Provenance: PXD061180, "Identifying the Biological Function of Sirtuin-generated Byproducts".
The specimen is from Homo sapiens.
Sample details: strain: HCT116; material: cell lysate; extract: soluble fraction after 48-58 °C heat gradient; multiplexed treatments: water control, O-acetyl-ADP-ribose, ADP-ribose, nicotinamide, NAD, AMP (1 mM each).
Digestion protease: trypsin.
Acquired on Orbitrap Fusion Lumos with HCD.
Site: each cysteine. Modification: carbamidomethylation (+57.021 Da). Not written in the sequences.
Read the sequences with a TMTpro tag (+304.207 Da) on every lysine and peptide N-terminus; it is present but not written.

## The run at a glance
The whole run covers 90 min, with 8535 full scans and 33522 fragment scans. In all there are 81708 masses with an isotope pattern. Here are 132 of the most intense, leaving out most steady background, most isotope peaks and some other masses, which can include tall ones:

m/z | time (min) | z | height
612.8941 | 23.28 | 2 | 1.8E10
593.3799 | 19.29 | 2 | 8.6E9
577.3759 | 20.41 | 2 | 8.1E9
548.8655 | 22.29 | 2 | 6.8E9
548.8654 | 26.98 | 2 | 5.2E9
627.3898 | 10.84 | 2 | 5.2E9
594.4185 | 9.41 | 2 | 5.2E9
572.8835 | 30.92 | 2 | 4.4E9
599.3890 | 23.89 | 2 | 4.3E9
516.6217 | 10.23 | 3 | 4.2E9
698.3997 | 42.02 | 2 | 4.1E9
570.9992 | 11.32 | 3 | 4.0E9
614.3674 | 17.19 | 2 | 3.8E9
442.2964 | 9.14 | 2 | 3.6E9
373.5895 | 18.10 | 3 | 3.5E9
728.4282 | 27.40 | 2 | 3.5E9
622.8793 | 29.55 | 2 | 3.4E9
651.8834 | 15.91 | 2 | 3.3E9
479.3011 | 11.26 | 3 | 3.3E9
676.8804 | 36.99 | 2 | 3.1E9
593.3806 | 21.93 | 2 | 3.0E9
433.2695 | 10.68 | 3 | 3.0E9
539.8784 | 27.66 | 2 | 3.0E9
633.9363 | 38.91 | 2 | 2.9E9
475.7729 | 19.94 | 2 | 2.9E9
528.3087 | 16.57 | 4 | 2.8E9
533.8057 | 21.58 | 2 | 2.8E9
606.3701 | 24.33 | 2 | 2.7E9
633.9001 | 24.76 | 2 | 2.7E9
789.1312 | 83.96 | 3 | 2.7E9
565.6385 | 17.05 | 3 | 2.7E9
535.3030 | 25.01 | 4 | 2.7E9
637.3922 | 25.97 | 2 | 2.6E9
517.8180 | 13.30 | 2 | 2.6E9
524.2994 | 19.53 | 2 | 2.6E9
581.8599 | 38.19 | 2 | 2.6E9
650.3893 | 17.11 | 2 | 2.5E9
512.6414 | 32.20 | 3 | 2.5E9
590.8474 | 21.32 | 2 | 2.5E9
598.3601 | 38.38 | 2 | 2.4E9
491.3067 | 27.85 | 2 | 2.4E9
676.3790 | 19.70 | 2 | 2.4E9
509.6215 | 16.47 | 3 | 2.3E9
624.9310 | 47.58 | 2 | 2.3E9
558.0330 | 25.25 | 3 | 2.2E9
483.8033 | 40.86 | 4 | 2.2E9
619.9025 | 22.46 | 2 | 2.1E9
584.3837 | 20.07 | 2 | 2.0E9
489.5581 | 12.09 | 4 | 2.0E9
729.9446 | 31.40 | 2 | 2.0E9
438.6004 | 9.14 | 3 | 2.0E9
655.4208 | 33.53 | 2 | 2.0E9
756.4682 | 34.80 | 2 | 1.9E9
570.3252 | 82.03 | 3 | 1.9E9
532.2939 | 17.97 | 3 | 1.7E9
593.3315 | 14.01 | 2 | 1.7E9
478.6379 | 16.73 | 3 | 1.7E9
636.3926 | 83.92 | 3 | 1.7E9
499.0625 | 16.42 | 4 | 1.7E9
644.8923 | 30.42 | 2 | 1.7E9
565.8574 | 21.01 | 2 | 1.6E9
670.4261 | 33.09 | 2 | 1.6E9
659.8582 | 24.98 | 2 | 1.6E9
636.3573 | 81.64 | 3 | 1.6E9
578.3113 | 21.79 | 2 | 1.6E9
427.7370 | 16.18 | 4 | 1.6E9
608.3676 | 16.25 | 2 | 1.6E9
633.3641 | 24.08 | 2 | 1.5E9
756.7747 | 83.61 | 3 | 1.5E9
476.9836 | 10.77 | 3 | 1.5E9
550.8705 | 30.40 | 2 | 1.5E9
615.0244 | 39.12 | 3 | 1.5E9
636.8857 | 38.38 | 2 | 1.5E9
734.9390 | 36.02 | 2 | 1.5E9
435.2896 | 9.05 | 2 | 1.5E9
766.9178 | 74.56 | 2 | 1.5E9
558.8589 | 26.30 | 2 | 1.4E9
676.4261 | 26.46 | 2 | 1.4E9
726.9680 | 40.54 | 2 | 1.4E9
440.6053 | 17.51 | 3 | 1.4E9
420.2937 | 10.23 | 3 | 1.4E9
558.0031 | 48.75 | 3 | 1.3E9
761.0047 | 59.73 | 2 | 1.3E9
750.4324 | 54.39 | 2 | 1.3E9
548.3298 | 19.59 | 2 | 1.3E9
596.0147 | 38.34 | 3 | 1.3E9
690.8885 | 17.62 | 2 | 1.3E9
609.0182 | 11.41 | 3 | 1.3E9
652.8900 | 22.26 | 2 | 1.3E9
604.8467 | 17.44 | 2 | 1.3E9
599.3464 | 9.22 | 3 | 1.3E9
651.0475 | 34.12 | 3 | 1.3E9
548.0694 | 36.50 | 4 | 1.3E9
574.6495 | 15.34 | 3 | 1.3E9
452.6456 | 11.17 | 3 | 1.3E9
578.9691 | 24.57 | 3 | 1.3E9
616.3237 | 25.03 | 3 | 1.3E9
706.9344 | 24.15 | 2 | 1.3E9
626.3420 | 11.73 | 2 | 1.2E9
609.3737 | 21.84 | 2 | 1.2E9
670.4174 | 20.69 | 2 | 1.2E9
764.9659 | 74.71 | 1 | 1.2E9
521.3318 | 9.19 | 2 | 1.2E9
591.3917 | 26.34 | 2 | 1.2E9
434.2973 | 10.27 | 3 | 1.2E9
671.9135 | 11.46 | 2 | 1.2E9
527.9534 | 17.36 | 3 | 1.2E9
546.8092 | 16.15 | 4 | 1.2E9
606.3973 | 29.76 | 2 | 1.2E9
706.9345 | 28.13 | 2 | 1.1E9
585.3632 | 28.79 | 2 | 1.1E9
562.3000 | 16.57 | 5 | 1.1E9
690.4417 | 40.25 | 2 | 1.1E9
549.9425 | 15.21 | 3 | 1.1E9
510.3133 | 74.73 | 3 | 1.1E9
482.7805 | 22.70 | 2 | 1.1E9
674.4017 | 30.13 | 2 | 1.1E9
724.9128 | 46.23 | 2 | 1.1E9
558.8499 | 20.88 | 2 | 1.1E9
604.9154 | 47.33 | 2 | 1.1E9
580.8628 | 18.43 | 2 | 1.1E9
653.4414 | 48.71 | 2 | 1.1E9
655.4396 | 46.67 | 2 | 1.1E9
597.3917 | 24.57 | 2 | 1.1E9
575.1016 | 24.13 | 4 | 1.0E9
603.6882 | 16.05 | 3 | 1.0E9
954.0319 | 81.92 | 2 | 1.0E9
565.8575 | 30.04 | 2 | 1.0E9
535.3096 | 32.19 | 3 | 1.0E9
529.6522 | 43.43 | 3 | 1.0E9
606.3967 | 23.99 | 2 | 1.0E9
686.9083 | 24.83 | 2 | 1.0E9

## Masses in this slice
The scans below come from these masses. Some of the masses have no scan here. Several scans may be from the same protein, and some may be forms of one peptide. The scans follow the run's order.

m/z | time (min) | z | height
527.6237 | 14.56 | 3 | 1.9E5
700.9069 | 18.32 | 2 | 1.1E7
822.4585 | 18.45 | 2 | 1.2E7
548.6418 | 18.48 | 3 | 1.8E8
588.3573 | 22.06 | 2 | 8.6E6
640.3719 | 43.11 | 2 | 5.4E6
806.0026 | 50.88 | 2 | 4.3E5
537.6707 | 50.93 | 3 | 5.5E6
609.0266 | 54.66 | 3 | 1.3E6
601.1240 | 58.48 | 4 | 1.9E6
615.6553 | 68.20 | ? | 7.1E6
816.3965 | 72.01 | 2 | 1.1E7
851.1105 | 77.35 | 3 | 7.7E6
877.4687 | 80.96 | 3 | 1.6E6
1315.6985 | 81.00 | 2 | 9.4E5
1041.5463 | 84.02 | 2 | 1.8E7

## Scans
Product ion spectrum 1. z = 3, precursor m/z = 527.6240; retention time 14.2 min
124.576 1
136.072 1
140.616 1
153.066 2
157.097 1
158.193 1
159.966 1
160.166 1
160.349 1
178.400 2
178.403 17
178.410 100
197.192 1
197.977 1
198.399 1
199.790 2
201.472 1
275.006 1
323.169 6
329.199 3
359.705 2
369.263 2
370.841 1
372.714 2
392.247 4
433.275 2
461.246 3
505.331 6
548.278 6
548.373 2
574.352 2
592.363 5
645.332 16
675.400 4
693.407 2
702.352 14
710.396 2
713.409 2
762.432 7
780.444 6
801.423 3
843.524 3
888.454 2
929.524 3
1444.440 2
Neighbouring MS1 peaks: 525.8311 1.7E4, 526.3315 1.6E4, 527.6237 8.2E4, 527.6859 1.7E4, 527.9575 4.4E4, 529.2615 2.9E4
Fragment ions: y6++ (323.169) | b1 (392.247) | y4 (461.246) | b2 (505.331) | y5 (548.278) | b3-H2O (574.352) | b3 (592.363) | y6 (645.332) | b4-H2O (675.400) | b4 (693.407) | y7 (702.352) | b5-H2O (762.432) | b5 (780.444) | y8 (801.423) | y9 (888.454)
Candidate: SISTSVGPSASQR
Probability correct: 99%
Protein: Ras-related protein Rab-2B (RAB2B, Q8WUD1)

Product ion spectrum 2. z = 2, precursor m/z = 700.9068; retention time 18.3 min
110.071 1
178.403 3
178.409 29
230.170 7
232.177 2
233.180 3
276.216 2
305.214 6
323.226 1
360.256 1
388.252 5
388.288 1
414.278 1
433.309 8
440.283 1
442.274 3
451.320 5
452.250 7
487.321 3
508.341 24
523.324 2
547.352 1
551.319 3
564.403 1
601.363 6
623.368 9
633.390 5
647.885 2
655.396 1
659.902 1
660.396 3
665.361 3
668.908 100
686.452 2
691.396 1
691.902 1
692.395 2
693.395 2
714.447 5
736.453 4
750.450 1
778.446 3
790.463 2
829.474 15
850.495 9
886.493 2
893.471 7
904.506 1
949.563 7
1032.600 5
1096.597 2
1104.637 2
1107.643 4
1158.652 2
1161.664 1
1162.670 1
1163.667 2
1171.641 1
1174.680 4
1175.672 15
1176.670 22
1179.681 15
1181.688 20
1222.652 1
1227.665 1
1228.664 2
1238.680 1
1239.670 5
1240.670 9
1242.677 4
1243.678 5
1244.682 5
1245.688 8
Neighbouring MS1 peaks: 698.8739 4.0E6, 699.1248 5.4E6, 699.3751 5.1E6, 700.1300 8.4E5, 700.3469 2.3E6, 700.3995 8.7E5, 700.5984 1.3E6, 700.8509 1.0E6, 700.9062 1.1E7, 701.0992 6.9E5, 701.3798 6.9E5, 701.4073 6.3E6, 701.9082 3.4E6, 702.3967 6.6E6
Fragment ions: cleaved tag (305.214) | y1-H2O (433.309) | y1 (451.320) | b1 (452.250) | b2-CH4SO (487.321) | y2 (508.341) | a2 (523.324) | b2 (551.319) | b3-CH4SO (601.363) | y3 (623.368) | b3 (665.361) | precursor-CH4SO++ (668.908) | precursor-H2O++ (691.902) | precursor-NH3++ (692.395) | b4-CH4SO (714.447) | y4 (736.453) | a4 (750.450) | b4 (778.446) | b5-CH4SO (829.474) | y5 (850.495) | b6-CH4SO (886.493) | b5 (893.471) | y6 (949.563)
Candidate: M[Oxidation]VNIDGK
Probability correct: 99%
Protein: Ras-related protein Rab-2B (RAB2B, Q8WUD1)

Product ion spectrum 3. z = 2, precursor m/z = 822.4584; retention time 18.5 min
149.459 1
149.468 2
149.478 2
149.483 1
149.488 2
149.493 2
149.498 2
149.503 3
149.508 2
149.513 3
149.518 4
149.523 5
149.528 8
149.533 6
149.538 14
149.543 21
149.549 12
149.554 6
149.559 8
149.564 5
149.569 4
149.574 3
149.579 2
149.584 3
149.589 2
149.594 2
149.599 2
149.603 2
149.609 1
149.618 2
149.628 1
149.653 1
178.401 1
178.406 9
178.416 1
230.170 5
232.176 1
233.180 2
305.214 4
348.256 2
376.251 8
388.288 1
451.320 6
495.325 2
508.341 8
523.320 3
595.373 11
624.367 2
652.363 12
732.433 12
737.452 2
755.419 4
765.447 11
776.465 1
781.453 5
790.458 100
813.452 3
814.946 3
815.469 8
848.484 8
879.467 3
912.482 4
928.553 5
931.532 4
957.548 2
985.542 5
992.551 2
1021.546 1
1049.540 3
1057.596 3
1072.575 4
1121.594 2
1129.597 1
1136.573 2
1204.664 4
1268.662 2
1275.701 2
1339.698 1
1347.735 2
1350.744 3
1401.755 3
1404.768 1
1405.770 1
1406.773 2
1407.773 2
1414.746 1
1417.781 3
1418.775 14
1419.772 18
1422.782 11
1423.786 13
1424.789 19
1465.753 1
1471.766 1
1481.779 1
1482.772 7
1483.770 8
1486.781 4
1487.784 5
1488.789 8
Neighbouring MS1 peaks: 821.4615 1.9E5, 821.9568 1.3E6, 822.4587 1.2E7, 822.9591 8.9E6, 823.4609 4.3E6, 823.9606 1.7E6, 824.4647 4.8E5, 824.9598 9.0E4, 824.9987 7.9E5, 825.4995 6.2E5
Fragment ions: cleaved tag (305.214) | a1 (348.256) | b1 (376.251) | y1 (451.320) | a2 (495.325) | y2 (508.341) | b2 (523.320) | y3 (595.373) | a3 (624.367) | b3 (652.363) | y4 (732.433) | a4 (737.452) | b4 (765.447) | precursor-CH4SO++ (790.458) | precursor-H2O++ (813.452) | y5-CH4SO (815.469) | b5-CH4SO (848.484) | y5 (879.467) | b5 (912.482) | y6-CH4SO (928.553) | b6-CH4SO (985.542) | y6 (992.551) | a6 (1021.546) | b6 (1049.540) | y7-CH4SO (1057.596) | b7-CH4SO (1072.575) | y7 (1121.594) | b8-CH4SO (1129.597) | b7 (1136.573) | y8-CH4SO (1204.664) | y8 (1268.662)
Candidate: AFELM[Oxidation]HSGK
Probability correct: 99%
Protein: Alcohol dehydrogenase class-3 (ADH5, P11766)

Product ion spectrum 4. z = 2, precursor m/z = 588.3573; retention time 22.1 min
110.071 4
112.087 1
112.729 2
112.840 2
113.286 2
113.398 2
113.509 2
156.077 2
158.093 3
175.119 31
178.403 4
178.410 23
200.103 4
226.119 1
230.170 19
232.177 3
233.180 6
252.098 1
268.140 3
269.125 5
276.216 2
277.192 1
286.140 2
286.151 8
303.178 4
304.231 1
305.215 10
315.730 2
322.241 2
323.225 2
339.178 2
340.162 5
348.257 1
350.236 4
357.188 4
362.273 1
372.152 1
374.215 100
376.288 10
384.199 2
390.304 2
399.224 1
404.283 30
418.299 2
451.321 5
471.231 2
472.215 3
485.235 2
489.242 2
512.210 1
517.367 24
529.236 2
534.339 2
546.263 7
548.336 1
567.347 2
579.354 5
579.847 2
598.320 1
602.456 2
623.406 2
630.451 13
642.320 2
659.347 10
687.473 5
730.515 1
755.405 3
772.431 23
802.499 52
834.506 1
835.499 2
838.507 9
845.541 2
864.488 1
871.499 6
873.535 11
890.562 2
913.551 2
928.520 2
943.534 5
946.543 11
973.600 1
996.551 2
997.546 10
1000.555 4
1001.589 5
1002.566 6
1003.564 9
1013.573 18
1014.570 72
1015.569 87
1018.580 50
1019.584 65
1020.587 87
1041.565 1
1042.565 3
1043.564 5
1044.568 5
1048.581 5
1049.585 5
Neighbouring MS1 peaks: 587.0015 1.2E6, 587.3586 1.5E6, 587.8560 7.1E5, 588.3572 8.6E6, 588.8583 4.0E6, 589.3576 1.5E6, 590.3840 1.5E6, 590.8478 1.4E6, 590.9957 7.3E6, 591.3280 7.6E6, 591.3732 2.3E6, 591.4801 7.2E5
Fragment ions: R-NH3 immonium (112.087) | y1-NH3 (158.093) | y1 (175.119) | internal-LGD (286.140) | y2-NH3 (286.151) | y2 (303.178) | cleaved tag (305.215) | y3-NH3 (357.188) | internal-GDAQ (372.152) | y3 (374.215) | a1 (376.288) | internal-LLGD (399.224) | b1 (404.283) | y4-H2O (471.231) | y4-NH3 (472.215) | y4 (489.242) | b2 (517.367) | y5-NH3 (529.236) | y5 (546.263) | precursor-H2O++ (579.354) | precursor-NH3++ (579.847) | a3 (602.456) | b3 (630.451) | y6-NH3 (642.320) | y6 (659.347) | b4 (687.473) | y7-NH3 (755.405) | y7 (772.431) | b5 (802.499) | a6 (845.541) | b6 (873.535) | a7 (973.600) | b7 (1001.589)
Candidate: VLLGDAQR
Probability correct: 99%
Protein: Spermatogenesis-associated protein 2-like protein (SPATA2L, Q8IUW3)

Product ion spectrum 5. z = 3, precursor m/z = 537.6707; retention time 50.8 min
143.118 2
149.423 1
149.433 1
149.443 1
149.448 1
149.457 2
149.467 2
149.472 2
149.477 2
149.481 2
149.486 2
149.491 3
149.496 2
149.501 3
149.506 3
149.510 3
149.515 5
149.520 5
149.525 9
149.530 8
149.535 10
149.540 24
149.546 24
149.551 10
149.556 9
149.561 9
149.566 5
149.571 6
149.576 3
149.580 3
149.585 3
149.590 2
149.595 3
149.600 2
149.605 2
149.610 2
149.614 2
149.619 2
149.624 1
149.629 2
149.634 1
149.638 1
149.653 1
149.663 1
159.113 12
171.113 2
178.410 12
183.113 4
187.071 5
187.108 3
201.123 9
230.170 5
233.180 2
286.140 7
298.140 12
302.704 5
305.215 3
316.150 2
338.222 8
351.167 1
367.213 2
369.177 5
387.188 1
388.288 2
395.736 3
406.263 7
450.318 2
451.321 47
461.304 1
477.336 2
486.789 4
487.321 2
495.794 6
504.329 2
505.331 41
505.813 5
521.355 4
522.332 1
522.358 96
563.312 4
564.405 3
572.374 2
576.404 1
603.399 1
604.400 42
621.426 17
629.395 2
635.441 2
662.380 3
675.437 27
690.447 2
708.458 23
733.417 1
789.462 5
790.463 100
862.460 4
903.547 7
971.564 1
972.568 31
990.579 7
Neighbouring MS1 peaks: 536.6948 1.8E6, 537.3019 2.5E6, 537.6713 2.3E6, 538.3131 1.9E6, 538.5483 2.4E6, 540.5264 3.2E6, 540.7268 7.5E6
Fragment ions: internal-VA-CO (143.118) | internal-SV-CO (159.113) | internal-VA (171.113) | internal-IS-H2O (183.113) | internal-AD (187.071) | internal-SV (187.108) | internal-IS (201.123) | internal-VAD (286.140) | internal-DIS-H2O (298.140) | y3-NH3++ (302.704) | cleaved tag (305.215) | internal-DIS (316.150) | internal-ADIS (387.188) | b1 (406.263) | y1 (451.321) | a2 (477.336) | b2-H2O (487.321) | y7-NH3++ (495.794) | b2 (505.331) | y2 (522.358) | a3 (576.404) | b3 (604.400) | y3 (621.426) | b4 (675.437) | y4-H2O (690.447) | y4 (708.458) | b5 (790.463) | b6 (903.547) | b7-H2O (972.568) | b7 (990.579)
Candidate: TVVADISVAK
Probability correct: 99%
Protein: Alcohol dehydrogenase class-3 (ADH5, P11766)

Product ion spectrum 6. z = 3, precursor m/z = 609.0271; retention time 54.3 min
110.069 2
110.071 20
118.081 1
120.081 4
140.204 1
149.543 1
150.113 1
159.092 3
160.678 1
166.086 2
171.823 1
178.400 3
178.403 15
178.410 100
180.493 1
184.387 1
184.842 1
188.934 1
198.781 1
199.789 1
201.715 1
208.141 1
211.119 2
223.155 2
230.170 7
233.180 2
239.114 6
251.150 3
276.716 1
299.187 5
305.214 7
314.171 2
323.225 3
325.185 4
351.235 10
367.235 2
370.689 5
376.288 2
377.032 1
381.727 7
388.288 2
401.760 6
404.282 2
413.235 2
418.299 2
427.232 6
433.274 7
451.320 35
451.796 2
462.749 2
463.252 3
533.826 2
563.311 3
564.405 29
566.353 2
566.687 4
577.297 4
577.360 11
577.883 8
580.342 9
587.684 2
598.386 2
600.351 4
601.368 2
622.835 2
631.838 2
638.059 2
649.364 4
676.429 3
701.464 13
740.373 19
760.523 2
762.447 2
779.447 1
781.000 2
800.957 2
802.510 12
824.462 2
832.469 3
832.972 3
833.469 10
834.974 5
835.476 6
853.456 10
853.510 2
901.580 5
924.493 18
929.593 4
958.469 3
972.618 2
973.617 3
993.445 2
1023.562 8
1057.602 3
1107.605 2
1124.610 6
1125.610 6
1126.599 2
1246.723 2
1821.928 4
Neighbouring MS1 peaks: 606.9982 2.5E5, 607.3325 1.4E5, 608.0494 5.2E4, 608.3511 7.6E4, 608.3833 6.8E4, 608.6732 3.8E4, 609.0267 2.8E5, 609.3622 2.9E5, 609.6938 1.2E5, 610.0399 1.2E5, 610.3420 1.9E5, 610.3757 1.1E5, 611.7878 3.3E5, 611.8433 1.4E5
Fragment ions: H immonium (110.071) | F immonium (120.081) | cleaved tag (305.214) | y3++ (351.235) | y4++ (401.760) | b1 (433.274) | y1 (451.320) | b2-NH3 (563.311) | y2 (564.405) | b2 (580.342) | y3 (701.464) | b3 (740.373) | y4 (802.510) | b4 (853.456) | y5 (901.580) | b5 (924.493) | y6 (972.618) | b6 (1023.562) | b7 (1124.610) | b7 isotope (1125.610)
Candidate: QFCIAVTHLK
Probability correct: 99%
Protein: Nocturnin (NOCT, Q9UK39)

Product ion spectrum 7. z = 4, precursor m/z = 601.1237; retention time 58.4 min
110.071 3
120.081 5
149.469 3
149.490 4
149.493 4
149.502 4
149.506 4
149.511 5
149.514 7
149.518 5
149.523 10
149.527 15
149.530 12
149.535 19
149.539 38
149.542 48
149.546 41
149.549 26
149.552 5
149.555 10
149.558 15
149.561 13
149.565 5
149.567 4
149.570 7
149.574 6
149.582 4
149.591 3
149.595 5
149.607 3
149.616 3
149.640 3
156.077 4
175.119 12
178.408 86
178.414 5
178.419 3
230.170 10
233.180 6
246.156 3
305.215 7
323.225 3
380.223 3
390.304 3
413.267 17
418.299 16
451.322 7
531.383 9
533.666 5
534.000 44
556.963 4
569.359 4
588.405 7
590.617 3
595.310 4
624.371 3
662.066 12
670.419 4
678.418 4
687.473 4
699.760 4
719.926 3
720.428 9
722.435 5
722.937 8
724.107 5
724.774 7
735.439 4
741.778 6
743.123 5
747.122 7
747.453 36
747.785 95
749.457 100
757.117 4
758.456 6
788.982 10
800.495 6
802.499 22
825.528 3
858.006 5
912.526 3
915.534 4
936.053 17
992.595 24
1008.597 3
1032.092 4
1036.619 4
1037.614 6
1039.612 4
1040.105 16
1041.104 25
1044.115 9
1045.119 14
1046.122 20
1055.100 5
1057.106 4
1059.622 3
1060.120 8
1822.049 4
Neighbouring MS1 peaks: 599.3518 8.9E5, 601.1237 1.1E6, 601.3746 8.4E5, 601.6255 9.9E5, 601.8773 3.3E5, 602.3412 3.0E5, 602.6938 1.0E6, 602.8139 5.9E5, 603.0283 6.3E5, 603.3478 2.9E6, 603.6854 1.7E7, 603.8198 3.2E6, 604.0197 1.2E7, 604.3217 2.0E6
Fragment ions: F immonium (120.081) | y1 (175.119) | y2 (246.156) | cleaved tag (305.215) | a1 (390.304) | y4++ (413.267) | b1 (418.299) | b2 (531.383) | y8+++ (534.000) | b3 (588.405) | y11+++ (624.371) | y12+++ (662.066) | b10+++ (670.419) | y6-NH3++ (678.418) | b4 (687.473) | y7-NH3++ (735.439) | b12+++ (743.123) | b9++ (788.982) | y8++ (800.495) | b5 (802.499) | y4 (825.528) | y9++ (858.006) | y11++ (936.053) | y12++ (992.595)
Candidate: IIGVDINKDKFAR
Probability correct: 99%
Protein: Alcohol dehydrogenase class-3 (ADH5, P11766)

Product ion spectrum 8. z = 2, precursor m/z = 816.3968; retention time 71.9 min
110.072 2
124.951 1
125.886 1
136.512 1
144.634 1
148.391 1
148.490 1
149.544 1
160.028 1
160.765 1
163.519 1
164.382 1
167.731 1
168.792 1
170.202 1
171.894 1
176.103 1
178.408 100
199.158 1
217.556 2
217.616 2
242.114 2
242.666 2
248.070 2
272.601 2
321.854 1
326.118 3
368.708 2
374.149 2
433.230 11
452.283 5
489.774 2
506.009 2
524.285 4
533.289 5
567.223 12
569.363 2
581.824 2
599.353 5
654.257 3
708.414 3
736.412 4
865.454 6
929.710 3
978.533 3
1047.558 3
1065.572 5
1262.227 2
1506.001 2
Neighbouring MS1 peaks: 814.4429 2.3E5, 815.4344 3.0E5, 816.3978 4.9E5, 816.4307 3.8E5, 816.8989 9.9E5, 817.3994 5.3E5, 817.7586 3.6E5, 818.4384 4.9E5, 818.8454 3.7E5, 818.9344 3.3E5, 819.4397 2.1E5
Fragment ions: none made
Candidate: none found

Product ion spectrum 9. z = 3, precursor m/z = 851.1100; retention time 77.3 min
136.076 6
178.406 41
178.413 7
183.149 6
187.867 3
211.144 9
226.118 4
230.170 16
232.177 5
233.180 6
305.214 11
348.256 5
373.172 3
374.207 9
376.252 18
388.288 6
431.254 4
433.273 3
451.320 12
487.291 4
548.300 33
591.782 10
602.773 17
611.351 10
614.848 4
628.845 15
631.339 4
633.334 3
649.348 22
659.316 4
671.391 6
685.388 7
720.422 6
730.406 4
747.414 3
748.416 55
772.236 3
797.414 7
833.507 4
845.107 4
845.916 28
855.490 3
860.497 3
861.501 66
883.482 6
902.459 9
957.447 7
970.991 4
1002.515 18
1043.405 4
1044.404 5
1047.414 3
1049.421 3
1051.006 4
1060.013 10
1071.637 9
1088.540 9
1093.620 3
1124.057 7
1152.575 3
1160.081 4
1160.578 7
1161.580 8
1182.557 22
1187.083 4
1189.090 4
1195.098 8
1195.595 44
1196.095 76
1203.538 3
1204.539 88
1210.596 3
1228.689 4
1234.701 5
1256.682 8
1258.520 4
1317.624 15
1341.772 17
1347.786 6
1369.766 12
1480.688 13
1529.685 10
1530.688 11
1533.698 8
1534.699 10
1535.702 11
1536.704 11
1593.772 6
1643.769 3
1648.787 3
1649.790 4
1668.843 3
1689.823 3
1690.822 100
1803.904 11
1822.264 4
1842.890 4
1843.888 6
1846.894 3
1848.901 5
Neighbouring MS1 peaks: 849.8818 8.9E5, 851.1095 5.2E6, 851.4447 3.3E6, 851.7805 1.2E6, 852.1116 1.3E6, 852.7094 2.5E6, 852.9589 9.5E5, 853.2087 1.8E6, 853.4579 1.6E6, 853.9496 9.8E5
Fragment ions: none made
Candidate: no reliable match

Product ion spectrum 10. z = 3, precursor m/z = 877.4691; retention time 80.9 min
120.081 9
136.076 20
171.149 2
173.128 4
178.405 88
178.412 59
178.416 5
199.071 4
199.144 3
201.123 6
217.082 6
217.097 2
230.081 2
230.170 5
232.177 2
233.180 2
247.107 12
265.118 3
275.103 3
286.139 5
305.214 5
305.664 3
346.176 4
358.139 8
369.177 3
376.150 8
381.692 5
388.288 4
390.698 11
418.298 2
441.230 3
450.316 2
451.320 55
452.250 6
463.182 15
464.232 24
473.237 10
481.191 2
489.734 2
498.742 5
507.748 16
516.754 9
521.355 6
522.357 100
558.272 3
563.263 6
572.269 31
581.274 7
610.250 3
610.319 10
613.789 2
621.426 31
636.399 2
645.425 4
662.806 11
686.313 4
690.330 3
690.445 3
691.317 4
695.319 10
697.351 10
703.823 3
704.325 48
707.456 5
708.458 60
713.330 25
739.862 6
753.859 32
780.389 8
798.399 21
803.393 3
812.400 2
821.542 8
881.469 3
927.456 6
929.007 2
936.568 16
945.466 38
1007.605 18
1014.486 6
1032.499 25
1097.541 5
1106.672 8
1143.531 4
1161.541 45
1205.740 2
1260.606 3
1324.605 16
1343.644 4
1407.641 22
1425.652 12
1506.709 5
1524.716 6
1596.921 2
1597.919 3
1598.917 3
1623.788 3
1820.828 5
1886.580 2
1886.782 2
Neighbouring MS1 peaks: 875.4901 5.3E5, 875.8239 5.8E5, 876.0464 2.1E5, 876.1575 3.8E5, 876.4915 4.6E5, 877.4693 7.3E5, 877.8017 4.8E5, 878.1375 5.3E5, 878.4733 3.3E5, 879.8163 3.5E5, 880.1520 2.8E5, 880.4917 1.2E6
Against scan 5, the neutral mass is about 1019.40 Da heavier. Recurring here: that scan's y1, y2, y3 and y4. Shifted by that mass: scan 5's b1 to 1425.652 (b10 here), b2 to 1524.716 (b11 here), b3 to 1623.788 (b12 here).
Fragment ions: F immonium (120.081) | Y immonium (136.076) | internal-VV-CO (171.149) | internal-TV-CO (173.128) | internal-SE-H2O (199.071) | internal-VV (199.144) | internal-TV (201.123) | internal-SE (217.082) | internal-YT-H2O (247.107) | internal-YT (265.118) | internal-VAD (286.139) | cleaved tag (305.214) | y1 (451.320) | b1 (452.250) | internal-SEYT (481.191) | y2 (522.357) | b3 (610.319) | y3 (621.426) | y4-H2O (690.445) | b4 (697.351) | y4 (708.458) | b5-H2O (780.389) | b5 (798.399) | y5 (821.542) | b6-CH4SO (881.469) | b6-H2O (927.456) | y6 (936.568) | b6 (945.466) | y7 (1007.605) | b7-H2O (1014.486) | b7 (1032.499) | b8-CH4SO (1097.541) | y8 (1106.672) | b8-H2O (1143.531) | b8 (1161.541) | y9 (1205.740) | b9-CH4SO (1260.606) | b9 (1324.605) | b10-H2O (1407.641) | b10 (1425.652) | b11-H2O (1506.709) | b11 (1524.716) | b12 (1623.788)
Candidate: M[Oxidation]GTSTFSEYTVVADISVAK
Probability correct: 99%
Protein: Alcohol dehydrogenase class-3 (ADH5, P11766)

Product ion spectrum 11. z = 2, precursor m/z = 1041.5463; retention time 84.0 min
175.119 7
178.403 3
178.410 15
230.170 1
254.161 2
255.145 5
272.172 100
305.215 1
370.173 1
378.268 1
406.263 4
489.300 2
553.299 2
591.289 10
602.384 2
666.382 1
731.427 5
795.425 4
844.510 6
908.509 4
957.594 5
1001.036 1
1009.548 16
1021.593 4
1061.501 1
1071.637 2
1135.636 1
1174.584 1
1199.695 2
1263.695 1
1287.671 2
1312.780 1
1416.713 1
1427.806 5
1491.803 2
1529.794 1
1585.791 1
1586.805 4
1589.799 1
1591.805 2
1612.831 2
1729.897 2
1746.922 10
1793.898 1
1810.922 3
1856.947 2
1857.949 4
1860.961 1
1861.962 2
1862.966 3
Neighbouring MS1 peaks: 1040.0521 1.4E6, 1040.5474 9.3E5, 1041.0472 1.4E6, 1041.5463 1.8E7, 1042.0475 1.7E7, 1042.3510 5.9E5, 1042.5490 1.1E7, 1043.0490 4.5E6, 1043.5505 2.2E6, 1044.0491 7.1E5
Fragment ions: y1 (175.119) | y2-H2O (254.161) | y2-NH3 (255.145) | y2 (272.172) | cleaved tag (305.215) | y3-NH3 (370.173) | a1 (378.268) | b1 (406.263) | b2-CH4SO (489.300) | b2 (553.299) | y5 (591.289) | b3-CH4SO (602.384) | b3 (666.382) | b4-CH4SO (731.427) | b4 (795.425) | b5-CH4SO (844.510) | b5 (908.509) | b6-CH4SO (957.594) | precursor-CH4SO++ (1009.548) | b6 (1021.593) | y9 (1061.501) | b7-CH4SO (1071.637) | b7 (1135.636) | y10 (1174.584) | b8-CH4SO (1199.695) | b8 (1263.695) | y11 (1287.671) | b9-CH4SO (1312.780) | y12 (1416.713) | b10-CH4SO (1427.806) | b10 (1491.803) | y13 (1529.794) | y14-CH4SO (1612.831) | b13-CH4SO (1746.922) | b13-NH3 (1793.898) | b13 (1810.922)
Candidate: TM[Oxidation]LELINQLDGFDPR
Probability correct: 99%
Protein: 26S proteasome regulatory subunit 7 (PSMC2, P35998)

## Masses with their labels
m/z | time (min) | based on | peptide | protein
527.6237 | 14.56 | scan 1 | SISTSVGPSASQR | RAB2B
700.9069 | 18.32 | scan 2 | M[Oxidation]VNIDGK | RAB2B
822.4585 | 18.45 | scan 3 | AFELM[Oxidation]HSGK | ADH5
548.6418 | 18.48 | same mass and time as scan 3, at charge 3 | AFELM[Oxidation]HSGK | ADH5
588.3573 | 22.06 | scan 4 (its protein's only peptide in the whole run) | VLLGDAQR | SPATA2L (rests on one peptide)
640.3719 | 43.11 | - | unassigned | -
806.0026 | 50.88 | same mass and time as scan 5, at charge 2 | TVVADISVAK | ADH5
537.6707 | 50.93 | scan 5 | TVVADISVAK | ADH5
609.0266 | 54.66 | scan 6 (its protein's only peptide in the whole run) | QFCIAVTHLK | NOCT (rests on one peptide)
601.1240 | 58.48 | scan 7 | IIGVDINKDKFAR | ADH5
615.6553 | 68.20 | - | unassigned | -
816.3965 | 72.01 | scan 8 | unassigned | -
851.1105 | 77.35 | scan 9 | unassigned | -
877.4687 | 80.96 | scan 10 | M[Oxidation]GTSTFSEYTVVADISVAK | ADH5
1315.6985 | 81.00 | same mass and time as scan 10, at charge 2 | M[Oxidation]GTSTFSEYTVVADISVAK | ADH5
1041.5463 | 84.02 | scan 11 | TM[Oxidation]LELINQLDGFDPR | PSMC2

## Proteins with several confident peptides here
- Scans 1 and 2: 2 peptides of Ras-related protein Rab-2B (RAB2B, Q8WUD1). These scans cover residues 47-53 and 192-204 of its 216 residues.
- Scans 3, 5, 7 and 10: 4 peptides of Alcohol dehydrogenase class-3 (ADH5, P11766). These scans cover residues 141-159, 219-231 and 358-366 of its 374 residues.